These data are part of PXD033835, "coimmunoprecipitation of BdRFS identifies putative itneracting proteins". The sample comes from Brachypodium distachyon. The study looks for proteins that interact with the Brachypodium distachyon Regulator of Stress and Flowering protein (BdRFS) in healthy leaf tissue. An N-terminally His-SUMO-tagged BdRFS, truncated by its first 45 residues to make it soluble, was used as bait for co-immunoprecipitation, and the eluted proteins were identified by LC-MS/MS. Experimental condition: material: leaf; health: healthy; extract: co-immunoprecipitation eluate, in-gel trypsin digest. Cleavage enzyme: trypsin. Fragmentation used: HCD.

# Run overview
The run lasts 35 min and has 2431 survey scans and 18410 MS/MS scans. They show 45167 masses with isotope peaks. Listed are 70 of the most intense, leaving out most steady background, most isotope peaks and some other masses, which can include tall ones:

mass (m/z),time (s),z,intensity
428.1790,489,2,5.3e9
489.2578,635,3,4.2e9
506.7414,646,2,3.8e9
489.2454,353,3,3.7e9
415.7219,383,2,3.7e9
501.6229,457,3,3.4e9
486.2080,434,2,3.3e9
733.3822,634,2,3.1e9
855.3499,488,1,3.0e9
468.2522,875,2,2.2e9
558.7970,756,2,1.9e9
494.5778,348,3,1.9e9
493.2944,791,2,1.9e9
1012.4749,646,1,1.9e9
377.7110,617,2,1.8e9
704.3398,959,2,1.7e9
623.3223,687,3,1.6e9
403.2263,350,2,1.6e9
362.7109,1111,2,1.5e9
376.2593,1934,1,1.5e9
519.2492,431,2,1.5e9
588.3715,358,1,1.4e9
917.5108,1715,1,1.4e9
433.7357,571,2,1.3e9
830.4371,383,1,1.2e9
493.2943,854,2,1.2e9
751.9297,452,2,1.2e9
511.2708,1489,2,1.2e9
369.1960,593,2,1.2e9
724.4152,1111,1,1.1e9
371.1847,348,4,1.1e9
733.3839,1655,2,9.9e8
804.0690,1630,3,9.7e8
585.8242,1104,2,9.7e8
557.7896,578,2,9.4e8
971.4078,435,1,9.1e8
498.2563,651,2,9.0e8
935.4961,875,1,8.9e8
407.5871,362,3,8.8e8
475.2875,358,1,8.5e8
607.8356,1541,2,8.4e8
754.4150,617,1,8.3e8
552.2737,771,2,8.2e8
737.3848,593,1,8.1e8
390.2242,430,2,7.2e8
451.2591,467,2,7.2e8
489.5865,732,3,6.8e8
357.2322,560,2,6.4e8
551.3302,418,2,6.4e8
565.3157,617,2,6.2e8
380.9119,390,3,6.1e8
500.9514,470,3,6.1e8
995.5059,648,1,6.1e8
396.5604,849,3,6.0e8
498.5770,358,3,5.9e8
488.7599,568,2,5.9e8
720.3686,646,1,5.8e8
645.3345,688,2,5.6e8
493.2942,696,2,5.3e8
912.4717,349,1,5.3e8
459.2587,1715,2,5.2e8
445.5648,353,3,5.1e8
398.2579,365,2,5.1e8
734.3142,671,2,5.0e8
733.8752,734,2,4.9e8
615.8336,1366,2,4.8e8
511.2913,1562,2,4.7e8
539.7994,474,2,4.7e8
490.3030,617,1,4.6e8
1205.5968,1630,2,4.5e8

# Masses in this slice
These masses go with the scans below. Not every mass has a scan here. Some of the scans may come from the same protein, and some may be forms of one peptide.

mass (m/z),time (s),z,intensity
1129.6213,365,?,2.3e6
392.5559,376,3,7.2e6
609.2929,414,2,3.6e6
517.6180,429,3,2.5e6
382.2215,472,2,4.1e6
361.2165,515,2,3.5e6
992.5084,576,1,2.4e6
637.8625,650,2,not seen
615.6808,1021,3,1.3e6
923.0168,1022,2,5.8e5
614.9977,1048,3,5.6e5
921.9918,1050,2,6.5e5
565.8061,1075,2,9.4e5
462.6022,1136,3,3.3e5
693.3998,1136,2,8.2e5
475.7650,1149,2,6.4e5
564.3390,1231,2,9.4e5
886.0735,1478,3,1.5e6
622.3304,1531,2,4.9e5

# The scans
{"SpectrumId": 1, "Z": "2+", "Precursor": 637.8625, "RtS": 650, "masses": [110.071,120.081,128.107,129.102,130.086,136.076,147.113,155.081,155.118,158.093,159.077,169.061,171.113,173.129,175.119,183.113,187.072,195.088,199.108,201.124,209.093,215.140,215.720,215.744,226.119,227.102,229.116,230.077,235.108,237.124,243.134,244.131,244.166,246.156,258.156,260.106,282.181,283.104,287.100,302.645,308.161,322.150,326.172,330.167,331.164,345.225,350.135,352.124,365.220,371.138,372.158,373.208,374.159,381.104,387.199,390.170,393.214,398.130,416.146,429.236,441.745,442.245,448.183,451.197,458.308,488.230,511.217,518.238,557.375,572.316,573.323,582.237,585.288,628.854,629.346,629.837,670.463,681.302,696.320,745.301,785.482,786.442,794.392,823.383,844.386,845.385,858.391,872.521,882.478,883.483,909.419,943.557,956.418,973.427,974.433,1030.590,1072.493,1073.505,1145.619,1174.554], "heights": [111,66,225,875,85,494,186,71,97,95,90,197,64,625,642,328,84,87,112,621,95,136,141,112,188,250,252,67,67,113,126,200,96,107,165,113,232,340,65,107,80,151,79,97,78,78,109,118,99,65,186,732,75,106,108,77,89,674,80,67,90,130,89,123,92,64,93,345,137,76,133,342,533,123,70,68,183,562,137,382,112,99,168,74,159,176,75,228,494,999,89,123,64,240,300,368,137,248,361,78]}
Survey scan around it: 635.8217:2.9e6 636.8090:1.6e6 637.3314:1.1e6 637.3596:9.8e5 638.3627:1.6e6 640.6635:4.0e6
Sequence: KDSASDIVIVAR selected as M+1, secure, 99%
Source protein: Isocitrate lyase (LOC100833450, I1IX27)
Interpreted peaks: 175.119 -> y1 | 1030.590 -> y10 | 1145.619 -> y11 | 227.102 -> b2-NH3 | 872.521 -> y8 | 244.131 -> b2 | 226.119 -> b2-H2O | 670.463 -> y6 | 557.375 -> y5 | 943.557 -> y9 | 628.854 -> parent-NH3²⁺ | 785.482 -> y7 | 246.156 -> y2 | 158.093 -> y1-NH3 | 458.308 -> y4 | 345.225 -> y3 | 331.164 -> b3

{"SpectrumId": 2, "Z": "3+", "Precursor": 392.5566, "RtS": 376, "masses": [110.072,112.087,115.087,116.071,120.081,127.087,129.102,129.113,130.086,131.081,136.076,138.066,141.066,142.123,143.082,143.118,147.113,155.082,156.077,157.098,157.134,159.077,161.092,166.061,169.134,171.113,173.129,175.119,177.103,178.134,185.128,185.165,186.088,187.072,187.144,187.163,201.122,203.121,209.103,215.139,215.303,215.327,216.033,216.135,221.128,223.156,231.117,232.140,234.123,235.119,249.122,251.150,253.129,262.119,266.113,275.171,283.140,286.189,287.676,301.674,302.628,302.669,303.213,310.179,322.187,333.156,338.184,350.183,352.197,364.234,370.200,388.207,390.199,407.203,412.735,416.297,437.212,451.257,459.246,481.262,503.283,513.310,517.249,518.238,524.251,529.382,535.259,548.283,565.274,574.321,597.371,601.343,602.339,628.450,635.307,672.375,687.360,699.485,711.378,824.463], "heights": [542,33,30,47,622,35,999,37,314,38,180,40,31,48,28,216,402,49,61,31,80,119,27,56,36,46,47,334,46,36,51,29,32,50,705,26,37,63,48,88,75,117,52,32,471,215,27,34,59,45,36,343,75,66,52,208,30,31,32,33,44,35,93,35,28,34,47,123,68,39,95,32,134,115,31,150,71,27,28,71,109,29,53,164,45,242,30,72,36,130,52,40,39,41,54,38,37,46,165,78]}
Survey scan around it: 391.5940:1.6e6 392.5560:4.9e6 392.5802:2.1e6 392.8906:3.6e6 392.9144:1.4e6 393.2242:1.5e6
Sequence: TLHLHALDGAK, secure, 99%
Source protein: NAD-dependent epimerase/dehydratase domain-containing protein (LOC100822430, I1HFI1)
Interpreted peaks: 129.102 -> y1-H2O | 187.144 -> a2 | 110.072 -> Imm-H | 147.113 -> y1 | 130.086 -> y1-NH3 | 275.171 -> y3 | 711.378 -> y7 | 390.199 -> y4 | 574.321 -> y6 | 503.283 -> y5 | 215.139 -> b2 | 824.463 -> y8 | 481.262 -> y9²⁺ | 437.212 -> int HALD | 352.197 -> b3 | 364.234 -> int LHL | 602.339 -> b5 | 201.122 -> y2-NH3 | 301.674 -> b5²⁺ | 388.207 -> int HLH | 412.735 -> y8²⁺ | 459.246 -> int HLHA | 322.187 -> int LHA

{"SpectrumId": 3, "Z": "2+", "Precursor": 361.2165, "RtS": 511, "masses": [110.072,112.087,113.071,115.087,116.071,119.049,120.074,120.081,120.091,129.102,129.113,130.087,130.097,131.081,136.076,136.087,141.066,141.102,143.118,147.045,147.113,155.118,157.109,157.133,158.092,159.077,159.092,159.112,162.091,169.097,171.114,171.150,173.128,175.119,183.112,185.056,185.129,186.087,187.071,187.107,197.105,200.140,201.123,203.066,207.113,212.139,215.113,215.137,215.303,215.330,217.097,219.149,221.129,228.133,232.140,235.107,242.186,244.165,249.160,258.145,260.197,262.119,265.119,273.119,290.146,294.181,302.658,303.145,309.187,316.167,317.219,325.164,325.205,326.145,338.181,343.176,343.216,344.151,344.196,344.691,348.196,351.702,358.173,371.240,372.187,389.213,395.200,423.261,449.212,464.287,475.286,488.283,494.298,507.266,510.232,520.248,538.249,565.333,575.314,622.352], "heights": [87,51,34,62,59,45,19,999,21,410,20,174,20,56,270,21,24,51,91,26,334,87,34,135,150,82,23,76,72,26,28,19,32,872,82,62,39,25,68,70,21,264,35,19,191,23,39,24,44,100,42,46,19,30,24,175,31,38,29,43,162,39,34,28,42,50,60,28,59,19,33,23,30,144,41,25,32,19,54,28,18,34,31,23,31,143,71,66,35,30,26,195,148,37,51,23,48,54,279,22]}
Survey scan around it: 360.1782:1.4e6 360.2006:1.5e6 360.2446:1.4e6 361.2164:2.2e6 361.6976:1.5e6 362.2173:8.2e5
Sequence: none found

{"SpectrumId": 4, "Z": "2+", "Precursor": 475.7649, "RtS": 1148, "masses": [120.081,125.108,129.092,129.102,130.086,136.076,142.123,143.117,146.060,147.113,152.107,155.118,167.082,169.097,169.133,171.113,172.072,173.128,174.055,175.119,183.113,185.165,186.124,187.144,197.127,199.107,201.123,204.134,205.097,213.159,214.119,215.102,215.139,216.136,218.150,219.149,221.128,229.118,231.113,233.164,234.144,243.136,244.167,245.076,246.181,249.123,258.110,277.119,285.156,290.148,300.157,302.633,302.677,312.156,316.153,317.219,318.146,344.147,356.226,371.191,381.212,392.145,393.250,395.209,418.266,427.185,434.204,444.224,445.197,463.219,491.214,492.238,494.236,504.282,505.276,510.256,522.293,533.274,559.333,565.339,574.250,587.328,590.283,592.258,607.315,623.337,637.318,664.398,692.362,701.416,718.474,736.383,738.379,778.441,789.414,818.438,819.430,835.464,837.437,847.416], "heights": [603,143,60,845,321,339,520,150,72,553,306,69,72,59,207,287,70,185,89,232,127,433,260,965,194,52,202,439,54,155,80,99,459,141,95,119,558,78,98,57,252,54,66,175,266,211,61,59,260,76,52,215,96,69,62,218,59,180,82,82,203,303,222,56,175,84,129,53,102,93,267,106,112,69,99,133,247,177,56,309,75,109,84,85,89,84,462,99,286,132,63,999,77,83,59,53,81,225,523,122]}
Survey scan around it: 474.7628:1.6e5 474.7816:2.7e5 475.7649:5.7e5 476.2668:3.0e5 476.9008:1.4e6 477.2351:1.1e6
Sequence: LTVDEFVK, secure, 99%
Source protein: ribose-5-phosphate isomerase (LOC100828827, I1GMM6)
Interpreted peaks: 736.383 -> y6 | 187.144 -> a2 | 129.102 -> y1-H2O | 120.081 -> Imm-F | 147.113 -> y1 | 837.437 -> y7 | 637.318 -> y5 | 215.139 -> b2 | 130.086 -> y1-NH3 | 392.145 -> int DEF | 491.214 -> int VDEF | 246.181 -> y2 | 522.293 -> y4 | 393.250 -> y3 | 197.127 -> b2-H2O | 344.147 -> int VDE | 819.430 -> y7-H2O | 504.282 -> y4-H2O

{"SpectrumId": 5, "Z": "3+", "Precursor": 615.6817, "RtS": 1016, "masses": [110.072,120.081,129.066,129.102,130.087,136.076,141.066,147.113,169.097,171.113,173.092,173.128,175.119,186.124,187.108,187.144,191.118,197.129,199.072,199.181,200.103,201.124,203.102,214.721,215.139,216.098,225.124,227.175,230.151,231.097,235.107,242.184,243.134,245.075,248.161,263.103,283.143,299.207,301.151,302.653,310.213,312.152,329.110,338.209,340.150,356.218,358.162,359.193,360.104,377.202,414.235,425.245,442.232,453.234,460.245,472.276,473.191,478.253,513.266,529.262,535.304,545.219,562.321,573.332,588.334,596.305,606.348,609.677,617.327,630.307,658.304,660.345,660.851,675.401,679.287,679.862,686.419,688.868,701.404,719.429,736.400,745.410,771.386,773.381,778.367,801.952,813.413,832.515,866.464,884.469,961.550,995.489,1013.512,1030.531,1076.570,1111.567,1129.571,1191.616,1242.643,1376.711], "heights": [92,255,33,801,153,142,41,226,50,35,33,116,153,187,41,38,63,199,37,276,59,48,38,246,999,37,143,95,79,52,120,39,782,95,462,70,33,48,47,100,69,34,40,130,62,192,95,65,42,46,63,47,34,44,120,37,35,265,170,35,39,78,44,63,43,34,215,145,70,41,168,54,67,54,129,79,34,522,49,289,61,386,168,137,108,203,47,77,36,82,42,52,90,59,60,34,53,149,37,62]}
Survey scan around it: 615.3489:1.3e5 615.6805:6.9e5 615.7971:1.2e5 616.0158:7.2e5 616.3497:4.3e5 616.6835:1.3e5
Sequence: ELIIGKDDEILKTETK, secure, 99%
Source protein: NAD(P)-binding domain-containing protein (LOC100824992, I1HMZ2)
Interpreted peaks: 215.139 -> a2 | 129.102 -> y1-H2O | 243.134 -> b2 | 688.868 -> y12²⁺ | 248.161 -> y2 | 745.410 -> y13²⁺ | 719.429 -> y6 | 199.181 -> int LI-CO | 478.253 -> y4 | 147.113 -> y1 | 606.348 -> y5 | 801.952 -> y14²⁺ | 356.218 -> b3 | 186.124 -> int GK | 130.087 -> y1-NH3 | 1191.616 -> y10 | 609.677 -> parent-H2O³⁺ | 225.124 -> b2-H2O | 338.209 -> b3-H2O | 460.245 -> y4-H2O | 245.075 -> int DE | 227.175 -> int LI | 358.162 -> int DEI | 1013.512 -> b9 | 884.469 -> b8 | 679.862 -> y12-H2O²⁺ | 230.151 -> y2-H2O | 832.515 -> y7 | 359.193 -> y3-H2O | 414.235 -> int IGKD | 1376.711 -> y12 | 340.150 -> int DEI-H2O | 736.400 -> y13-H2O²⁺ | 1076.570 -> y9 | 231.097 -> int TE | 995.489 -> b9-H2O | 299.207 -> int IGK | 301.151 -> int GKD | 377.202 -> y3 | 588.334 -> y5-H2O | 961.550 -> y8 | 360.104 -> int DDE | 242.184 -> int LK | 203.102 -> int TE-CO | 472.276 -> y8-H2O²⁺ | 866.464 -> b8-H2O | 171.113 -> int IG | 473.191 -> int DDEI | 596.305 -> y10²⁺

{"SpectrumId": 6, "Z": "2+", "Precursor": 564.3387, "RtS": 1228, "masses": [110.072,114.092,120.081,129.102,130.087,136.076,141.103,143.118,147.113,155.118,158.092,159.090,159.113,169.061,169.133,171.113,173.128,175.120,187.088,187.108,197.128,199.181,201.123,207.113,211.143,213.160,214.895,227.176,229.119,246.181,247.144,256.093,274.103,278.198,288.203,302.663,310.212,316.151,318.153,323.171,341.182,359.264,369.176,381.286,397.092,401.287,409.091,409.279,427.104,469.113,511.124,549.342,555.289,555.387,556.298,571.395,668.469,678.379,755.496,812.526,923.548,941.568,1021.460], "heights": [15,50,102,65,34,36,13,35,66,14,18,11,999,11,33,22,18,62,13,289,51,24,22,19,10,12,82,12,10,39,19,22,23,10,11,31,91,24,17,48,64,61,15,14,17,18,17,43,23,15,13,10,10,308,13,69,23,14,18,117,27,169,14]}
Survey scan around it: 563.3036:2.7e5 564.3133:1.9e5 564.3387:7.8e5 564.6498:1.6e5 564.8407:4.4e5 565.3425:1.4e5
Sequence: SVEGSIPVLVK, secure, 99%
Source protein: ribose-5-phosphate isomerase (LOC100828827, I1GMM6)
Interpreted peaks: 159.113 -> a2 | 555.387 -> y5 | 187.108 -> b2 | 941.568 -> y9 | 812.526 -> y8 | 310.212 -> int IPV | 147.113 -> y1 | 129.102 -> y1-H2O | 359.264 -> y3 | 197.128 -> int PV | 409.279 -> int PVLV | 246.181 -> y2 | 130.087 -> y1-NH3 | 169.133 -> int PV-CO | 923.548 -> y9-H2O | 316.151 -> b3 | 274.103 -> int EGS | 668.469 -> y6 | 256.093 -> int EGS-H2O | 201.123 -> int SI | 755.496 -> y7 | 173.128 -> int SI-CO | 213.160 -> int VL | 278.198 -> y5²⁺ | 211.143 -> int IP | 229.119 -> int VE

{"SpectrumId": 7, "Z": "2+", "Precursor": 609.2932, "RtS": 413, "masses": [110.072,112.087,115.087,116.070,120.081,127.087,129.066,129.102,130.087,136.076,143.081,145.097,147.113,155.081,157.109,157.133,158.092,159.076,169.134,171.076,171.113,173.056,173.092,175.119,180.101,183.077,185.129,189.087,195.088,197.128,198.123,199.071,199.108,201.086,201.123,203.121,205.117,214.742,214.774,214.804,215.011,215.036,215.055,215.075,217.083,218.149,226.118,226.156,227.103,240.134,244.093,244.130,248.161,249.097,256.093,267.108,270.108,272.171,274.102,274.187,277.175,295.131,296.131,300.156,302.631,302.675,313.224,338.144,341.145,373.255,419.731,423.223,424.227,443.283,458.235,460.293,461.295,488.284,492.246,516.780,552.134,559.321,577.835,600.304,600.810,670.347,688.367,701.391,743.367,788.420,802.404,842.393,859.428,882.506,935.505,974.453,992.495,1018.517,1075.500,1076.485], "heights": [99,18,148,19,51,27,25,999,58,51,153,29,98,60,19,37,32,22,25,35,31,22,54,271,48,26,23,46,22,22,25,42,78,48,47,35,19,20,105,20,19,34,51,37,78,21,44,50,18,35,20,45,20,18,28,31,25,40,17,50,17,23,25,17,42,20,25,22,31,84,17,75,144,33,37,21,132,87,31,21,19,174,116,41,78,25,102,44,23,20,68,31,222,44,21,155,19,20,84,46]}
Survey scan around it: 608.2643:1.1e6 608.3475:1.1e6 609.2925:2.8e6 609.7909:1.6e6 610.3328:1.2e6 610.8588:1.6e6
Sequence: AATDGNEADVVR, secure, 99%
Source protein: ribose-5-phosphate isomerase (LOC100828827, I1GMM6)
Interpreted peaks: 175.119 -> y1 | 859.428 -> y8 | 559.321 -> y5 | 974.453 -> y9 | 143.081 -> b2 | 115.087 -> a2 | 688.367 -> y6 | 488.284 -> y4 | 1075.500 -> y10 | 373.255 -> y3 | 802.404 -> y7 | 274.187 -> y2 | 244.130 -> b3 | 226.118 -> b3-H2O | 158.092 -> y1-NH3 | 341.145 -> b4-H2O | 842.393 -> y8-NH3 | 256.093 -> int TDG-H2O | 670.347 -> y6-H2O | 157.109 -> y1-H2O | 112.087 -> Imm-R-NH3 | 274.102 -> int TDG

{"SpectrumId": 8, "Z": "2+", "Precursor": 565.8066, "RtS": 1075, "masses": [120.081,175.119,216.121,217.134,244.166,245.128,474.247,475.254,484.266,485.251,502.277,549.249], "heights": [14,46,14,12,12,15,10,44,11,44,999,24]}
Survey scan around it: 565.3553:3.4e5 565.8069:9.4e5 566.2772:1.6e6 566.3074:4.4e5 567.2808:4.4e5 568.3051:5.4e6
Sequence: AFC[+57.0215]AIAPGVPK, uncertain, 60%; alternatively something unlisted, uncertain, 40%
Source protein: Isocitrate lyase (LOC100833450, I1IX27), if the peptide is right
Interpreted peaks: 120.081 -> Imm-F | 244.166 -> y2

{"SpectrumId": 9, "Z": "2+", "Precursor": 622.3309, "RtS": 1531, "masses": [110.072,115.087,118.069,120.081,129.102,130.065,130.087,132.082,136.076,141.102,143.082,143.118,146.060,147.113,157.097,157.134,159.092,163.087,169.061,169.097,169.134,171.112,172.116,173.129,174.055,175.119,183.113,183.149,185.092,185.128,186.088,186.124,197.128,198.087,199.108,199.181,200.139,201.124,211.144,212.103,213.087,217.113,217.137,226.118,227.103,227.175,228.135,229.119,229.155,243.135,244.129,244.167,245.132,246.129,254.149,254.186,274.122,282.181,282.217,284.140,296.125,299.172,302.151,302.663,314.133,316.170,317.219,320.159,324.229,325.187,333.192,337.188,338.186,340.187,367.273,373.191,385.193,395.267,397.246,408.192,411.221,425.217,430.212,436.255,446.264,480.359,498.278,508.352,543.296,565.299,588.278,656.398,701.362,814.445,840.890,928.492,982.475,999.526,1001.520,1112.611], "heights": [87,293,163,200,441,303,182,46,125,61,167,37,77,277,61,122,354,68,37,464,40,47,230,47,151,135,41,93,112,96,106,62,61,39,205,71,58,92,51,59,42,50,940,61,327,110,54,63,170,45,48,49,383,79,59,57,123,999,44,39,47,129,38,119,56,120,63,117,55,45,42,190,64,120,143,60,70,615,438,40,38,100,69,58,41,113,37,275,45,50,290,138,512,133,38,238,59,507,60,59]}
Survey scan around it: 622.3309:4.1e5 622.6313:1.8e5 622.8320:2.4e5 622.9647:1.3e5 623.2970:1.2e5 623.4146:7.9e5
Sequence: MLANILYSYR, secure, 99%
Source protein: Proteasome subunit beta (LOC100836232, I1H0Z3)
Interpreted peaks: 217.137 -> a2 | 701.362 -> y5 | 999.526 -> y8 | 245.132 -> b2 | 588.278 -> y4 | 928.492 -> y7 | 175.119 -> y1 | 814.445 -> y6 | 299.172 -> int LAN | 136.076 -> Imm-Y | 316.170 -> b3 | 425.217 -> y3 | 430.212 -> b4 | 338.186 -> y2 | 1112.611 -> y9 | 543.296 -> b5 | 408.192 -> y3-NH3

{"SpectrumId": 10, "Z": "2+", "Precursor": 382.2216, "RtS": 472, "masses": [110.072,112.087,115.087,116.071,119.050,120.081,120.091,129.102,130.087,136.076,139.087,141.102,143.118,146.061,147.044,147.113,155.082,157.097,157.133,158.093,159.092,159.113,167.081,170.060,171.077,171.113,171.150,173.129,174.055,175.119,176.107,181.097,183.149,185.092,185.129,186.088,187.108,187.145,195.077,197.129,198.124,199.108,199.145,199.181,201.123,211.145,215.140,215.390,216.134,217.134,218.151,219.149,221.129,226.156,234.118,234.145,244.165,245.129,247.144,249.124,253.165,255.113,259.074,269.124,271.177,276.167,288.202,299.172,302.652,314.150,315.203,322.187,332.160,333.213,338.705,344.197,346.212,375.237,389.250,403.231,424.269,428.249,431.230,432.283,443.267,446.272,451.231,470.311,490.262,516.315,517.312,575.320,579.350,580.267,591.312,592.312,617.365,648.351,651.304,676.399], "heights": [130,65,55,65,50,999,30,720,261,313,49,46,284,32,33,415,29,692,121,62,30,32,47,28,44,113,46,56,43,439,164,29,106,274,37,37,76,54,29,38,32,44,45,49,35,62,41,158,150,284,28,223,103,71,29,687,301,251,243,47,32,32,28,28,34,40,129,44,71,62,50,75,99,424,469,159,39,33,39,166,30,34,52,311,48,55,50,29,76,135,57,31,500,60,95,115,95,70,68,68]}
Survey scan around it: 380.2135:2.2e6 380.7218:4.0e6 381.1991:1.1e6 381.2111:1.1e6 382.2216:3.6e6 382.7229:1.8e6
Sequence: SPFVVSK, secure, 99%
Source protein: Subtilisin-like protease (LOC100841780, I1GMZ8)
Interpreted peaks: 120.081 -> Imm-F | 129.102 -> y1-H2O | 157.097 -> a2 | 234.145 -> y2 | 579.350 -> y5 | 338.705 -> y6²⁺ | 333.213 -> y3 | 147.113 -> y1 | 432.283 -> y4 | 217.134 -> int PF-CO | 185.092 -> b2 | 130.087 -> y1-NH3 | 245.129 -> int PF | 247.144 -> int FV | 219.149 -> int FV-CO | 403.231 -> a4 | 344.197 -> int PFV | 216.134 -> y2-H2O | 332.160 -> b3 | 187.108 -> int VS | 676.399 -> y6 | 314.150 -> b3-H2O | 431.230 -> b4 | 315.203 -> y3-H2O | 443.267 -> int PFVV | 167.081 -> b2-H2O | 171.150 -> int VV-CO | 199.145 -> int VV | 346.212 -> int FVV | 159.113 -> int VS-CO

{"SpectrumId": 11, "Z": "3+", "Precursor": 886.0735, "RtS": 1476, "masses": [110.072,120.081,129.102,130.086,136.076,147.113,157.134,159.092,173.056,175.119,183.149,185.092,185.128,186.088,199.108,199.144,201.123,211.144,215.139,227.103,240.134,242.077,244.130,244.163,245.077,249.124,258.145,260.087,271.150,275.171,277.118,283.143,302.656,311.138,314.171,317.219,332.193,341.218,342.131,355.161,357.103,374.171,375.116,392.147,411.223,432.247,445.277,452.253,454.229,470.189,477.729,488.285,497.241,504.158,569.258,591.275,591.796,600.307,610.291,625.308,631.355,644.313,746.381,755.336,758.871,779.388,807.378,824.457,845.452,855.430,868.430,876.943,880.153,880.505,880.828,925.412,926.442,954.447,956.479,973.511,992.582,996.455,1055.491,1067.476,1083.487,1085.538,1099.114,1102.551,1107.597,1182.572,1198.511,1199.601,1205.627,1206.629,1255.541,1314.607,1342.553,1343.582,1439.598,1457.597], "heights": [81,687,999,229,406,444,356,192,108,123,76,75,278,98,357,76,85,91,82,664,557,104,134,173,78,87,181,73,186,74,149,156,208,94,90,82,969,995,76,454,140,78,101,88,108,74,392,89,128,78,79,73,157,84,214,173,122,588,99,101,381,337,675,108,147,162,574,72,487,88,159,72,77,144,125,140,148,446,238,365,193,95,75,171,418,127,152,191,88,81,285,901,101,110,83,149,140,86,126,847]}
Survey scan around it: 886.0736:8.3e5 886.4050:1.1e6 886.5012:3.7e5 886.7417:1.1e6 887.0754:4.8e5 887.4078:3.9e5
Sequence: GGRPEFYFEDGSDPEQVDWIGQK, secure, 99%
Source protein: NAD(P)-binding domain-containing protein (LOC100824992, I1HMZ2)
Interpreted peaks: 129.102 -> y1-H2O | 332.193 -> y3 | 1199.601 -> y10 | 1457.597 -> b13 | 120.081 -> Imm-F | 746.381 -> y6 | 227.103 -> int PE | 600.307 -> y10²⁺ | 807.378 -> b7 | 845.452 -> y7 | 355.161 -> int PEQ | 954.447 -> b8 | 147.113 -> y1 | 1083.487 -> b9 | 136.076 -> Imm-Y | 445.277 -> y4 | 631.355 -> y5 | 973.511 -> y8 | 199.108 -> int PE-CO | 644.313 -> b6 | 1198.511 -> b10 | 956.479 -> y8-NH3 | 130.086 -> y1-NH3 | 569.258 -> int PEQVD | 159.092 -> Imm-W | 1102.551 -> y9 | 271.150 -> b3 | 258.145 -> y2-NH3 | 779.388 -> a7 | 497.241 -> b5 | 283.143 -> int FY-CO | 277.118 -> int EF | 1342.553 -> b12 | 925.412 -> y16²⁺ | 454.229 -> int PEQV | 1085.538 -> y9-NH3 | 1439.598 -> b13-H2O | 591.796 -> y10-NH3²⁺ | 173.056 -> int DG | 755.336 -> int PEQVDW | 242.077 -> int DGS-H2O | 375.116 -> int DGSD | 186.088 -> int GQ | 311.138 -> int FY | 392.147 -> int FED | 249.124 -> b5²⁺ | 1255.541 -> b11 | 1182.572 -> y10-NH3 | 477.729 -> b8²⁺ | 245.077 -> int ED | 374.171 -> int PEF | 470.189 -> int DPEQ | 342.131 -> int DPE | 1055.491 -> a9 | 275.171 -> y2 | 260.087 -> int DGS

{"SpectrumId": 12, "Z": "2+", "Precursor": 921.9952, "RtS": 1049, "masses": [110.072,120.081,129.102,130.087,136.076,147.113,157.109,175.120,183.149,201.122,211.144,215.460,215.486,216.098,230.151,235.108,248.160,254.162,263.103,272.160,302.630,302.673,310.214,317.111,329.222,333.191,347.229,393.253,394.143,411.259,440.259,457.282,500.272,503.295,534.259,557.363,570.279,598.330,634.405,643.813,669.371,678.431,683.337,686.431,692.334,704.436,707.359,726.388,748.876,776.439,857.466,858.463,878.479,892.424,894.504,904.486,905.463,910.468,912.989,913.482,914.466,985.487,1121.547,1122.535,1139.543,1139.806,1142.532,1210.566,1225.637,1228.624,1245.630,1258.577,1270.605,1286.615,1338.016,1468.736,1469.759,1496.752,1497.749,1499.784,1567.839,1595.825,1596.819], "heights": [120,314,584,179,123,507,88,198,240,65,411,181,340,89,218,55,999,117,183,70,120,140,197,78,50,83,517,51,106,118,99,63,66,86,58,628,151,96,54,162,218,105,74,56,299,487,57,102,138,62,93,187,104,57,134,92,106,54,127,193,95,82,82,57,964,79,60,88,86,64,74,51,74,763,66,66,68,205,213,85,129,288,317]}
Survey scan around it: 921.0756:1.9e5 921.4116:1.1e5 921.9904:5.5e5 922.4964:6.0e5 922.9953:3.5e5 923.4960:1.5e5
Sequence: RPSVGTAGPSGGDFPLVTK, secure, 99%
Source protein: ribose-5-phosphate isomerase (LOC100828827, I1GMM6)
Interpreted peaks: 248.160 -> y2 | 1139.543 -> b13 | 1286.615 -> b14 | 557.363 -> y5 | 129.102 -> y1-H2O | 347.229 -> y3 | 147.113 -> y1 | 704.436 -> y6 | 211.144 -> int PL | 1596.819 -> b17 13C | 120.081 -> Imm-F | 692.334 -> b15²⁺ | 1595.825 -> b17 | 183.149 -> int PL-CO | 669.371 -> b7 | 230.151 -> y2-H2O | 1497.749 -> b16 13C | 1496.752 -> b16 | 310.214 -> int PLV | 913.482 -> parent-NH3²⁺ | 858.463 -> y8-H2O | 263.103 -> int DF | 130.087 -> y1-NH3 | 643.813 -> b14²⁺ | 570.279 -> b13²⁺ | 748.876 -> b16²⁺ | 912.989 -> parent-H2O²⁺ | 411.259 -> int PLVT | 254.162 -> b2 | 726.388 -> b8 | 440.259 -> b4 | 598.330 -> b6 | 1121.547 -> b13-H2O | 317.111 -> int SGGD | 683.337 -> b15-H2O²⁺ | 1245.630 -> y13 | 201.122 -> int VT | 1228.624 -> y13-NH3 | 457.282 -> int FPLV | 1122.535 -> b13-NH3 | 686.431 -> y6-H2O | 235.108 -> int DF-CO | 910.468 -> b10 | 329.222 -> y3-H2O

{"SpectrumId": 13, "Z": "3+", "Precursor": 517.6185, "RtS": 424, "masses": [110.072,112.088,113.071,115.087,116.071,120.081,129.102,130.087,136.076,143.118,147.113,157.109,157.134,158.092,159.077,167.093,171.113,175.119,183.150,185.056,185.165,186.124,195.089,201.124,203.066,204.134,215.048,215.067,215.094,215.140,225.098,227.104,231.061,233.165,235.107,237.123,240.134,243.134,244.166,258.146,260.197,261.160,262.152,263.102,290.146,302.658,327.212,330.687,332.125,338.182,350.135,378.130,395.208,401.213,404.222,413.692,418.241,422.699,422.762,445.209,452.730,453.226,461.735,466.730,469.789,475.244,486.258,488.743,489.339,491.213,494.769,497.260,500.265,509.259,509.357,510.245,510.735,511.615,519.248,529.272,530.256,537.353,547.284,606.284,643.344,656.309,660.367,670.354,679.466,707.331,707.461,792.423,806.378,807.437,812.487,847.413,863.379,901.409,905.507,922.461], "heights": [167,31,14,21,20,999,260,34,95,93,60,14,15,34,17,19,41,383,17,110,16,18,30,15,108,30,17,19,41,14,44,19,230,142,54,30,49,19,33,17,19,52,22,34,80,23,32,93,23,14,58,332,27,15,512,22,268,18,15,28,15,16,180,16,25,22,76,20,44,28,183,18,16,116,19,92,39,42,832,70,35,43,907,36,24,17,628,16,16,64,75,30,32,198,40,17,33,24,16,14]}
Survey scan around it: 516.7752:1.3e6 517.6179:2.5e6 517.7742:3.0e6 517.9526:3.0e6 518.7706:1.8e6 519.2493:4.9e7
Sequence: RIGPILGHTMHYR, probable, 90%
Source protein: Large ribosomal subunit protein uL23c (rpl23, B3TN92)
Interpreted peaks: 175.119 -> y1 | 110.072 -> Imm-H | 136.076 -> Imm-Y | 707.461 -> b7 | 707.331 -> y5 | 537.353 -> b5 | 511.615 -> parent-H2O³⁺ | 606.284 -> y4 | 158.092 -> y1-NH3 | 327.212 -> b3 | 112.088 -> Imm-R-NH3 | 901.409 -> y7 | 413.692 -> y6-H2O²⁺ | 475.244 -> y3 | 509.357 -> a5 | 422.699 -> y6²⁺ | 679.466 -> a7 | 422.762 -> b8²⁺ | 338.182 -> y2 | 157.109 -> y1-H2O

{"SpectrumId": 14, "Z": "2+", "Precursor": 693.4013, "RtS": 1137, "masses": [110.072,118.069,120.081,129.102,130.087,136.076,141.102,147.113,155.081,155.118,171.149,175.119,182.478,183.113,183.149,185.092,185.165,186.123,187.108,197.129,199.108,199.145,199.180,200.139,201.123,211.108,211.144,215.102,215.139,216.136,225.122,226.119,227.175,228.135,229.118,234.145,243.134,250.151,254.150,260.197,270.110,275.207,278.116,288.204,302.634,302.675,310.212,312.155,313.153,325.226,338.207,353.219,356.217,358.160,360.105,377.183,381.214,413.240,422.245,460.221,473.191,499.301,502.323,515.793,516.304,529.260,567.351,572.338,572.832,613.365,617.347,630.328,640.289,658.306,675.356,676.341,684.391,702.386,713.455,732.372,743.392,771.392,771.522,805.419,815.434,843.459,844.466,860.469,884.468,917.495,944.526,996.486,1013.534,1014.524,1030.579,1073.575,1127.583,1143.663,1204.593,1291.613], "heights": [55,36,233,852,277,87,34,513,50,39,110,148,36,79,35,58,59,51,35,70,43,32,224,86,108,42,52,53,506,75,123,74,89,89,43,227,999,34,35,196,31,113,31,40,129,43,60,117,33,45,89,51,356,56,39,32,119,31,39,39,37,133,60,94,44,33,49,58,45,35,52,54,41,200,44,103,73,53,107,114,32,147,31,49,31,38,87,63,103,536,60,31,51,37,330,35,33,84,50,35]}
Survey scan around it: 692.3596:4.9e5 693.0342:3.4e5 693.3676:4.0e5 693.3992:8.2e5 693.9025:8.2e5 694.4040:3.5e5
Against scan 5, the neutral mass is about 459.24 Da lighter. Shared peaks include scan 5's b2, b3, b8 and y1. Moved by the same mass: that scan's y6 to 260.197 (y2 here), y8 to 502.323 (y4 here), y9 to 617.347 (y5 here), y10 to 732.372 (y6 here), y12 to 917.495 (y8 here).
Sequence: ELIIGKDDEILK, secure, 99%
Source protein: NAD(P)-binding domain-containing protein (LOC100824992, I1HMZ2)
Interpreted peaks: 243.134 -> b2 | 129.102 -> y1-H2O | 917.495 -> y8 | 147.113 -> y1 | 215.139 -> a2 | 356.217 -> b3 | 1030.579 -> y9 | 130.087 -> y1-NH3 | 199.180 -> int LI-CO | 260.197 -> y2 | 225.122 -> b2-H2O | 732.372 -> y6 | 884.468 -> b8 | 515.793 -> y9²⁺ | 227.175 -> int LI | 338.207 -> b3-H2O | 1143.663 -> y10 | 684.391 -> parent-H2O²⁺ | 860.469 -> y7 | 502.323 -> y4 | 572.338 -> y10²⁺ | 358.160 -> int DEI | 617.347 -> y5 | 186.123 -> int GK | 360.105 -> int DDE | 473.191 -> int DDEI | 996.486 -> b9-NH3

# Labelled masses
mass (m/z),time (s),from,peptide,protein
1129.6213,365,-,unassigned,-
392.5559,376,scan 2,TLHLHALDGAK,NAD-dependent epimerase/dehydratase domain-containing protein (I1HFI1)
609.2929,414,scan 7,AATDGNEADVVR,ribose-5-phosphate isomerase (I1GMM6)
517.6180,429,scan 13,RIGPILGHTMHYR,rpl23
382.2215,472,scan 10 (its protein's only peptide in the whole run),SPFVVSK,Subtilisin-like protease (I1GMZ8) (rests on one peptide)
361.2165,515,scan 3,unassigned,-
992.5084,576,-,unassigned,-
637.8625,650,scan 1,KDSASDIVIVAR selected as M+1,Isocitrate lyase (I1IX27)
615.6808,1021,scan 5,ELIIGKDDEILKTETK,NAD(P)-binding domain-containing protein (I1HMZ2)
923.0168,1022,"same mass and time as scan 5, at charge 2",ELIIGKDDEILKTETK,NAD(P)-binding domain-containing protein (I1HMZ2)
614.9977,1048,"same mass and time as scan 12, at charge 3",RPSVGTAGPSGGDFPLVTK,ribose-5-phosphate isomerase (I1GMM6)
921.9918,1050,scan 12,RPSVGTAGPSGGDFPLVTK,ribose-5-phosphate isomerase (I1GMM6)
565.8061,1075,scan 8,AFC[+57.0215]AIAPGVPK (uncertain),"Isocitrate lyase (I1IX27), if the peptide is right"
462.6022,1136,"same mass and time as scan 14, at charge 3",ELIIGKDDEILK,NAD(P)-binding domain-containing protein (I1HMZ2)
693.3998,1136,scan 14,ELIIGKDDEILK,NAD(P)-binding domain-containing protein (I1HMZ2)
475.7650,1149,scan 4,LTVDEFVK,ribose-5-phosphate isomerase (I1GMM6)
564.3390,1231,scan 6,SVEGSIPVLVK,ribose-5-phosphate isomerase (I1GMM6)
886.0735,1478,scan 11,GGRPEFYFEDGSDPEQVDWIGQK,NAD(P)-binding domain-containing protein (I1HMZ2)
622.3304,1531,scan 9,MLANILYSYR,Proteasome subunit beta (I1H0Z3)

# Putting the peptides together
- Scans 4, 6, 7 and 12: 4 peptides of ribose-5-phosphate isomerase (LOC100828827, I1GMM6). These scans cover residues 45-56, 63-70, 187-197 and 221-239 of its 303 residues.
- Scans 5, 11 and 14: 3 peptides of NAD(P)-binding domain-containing protein (LOC100824992, I1HMZ2). These scans cover residues 130-152 and 224-239 of its 291 residues.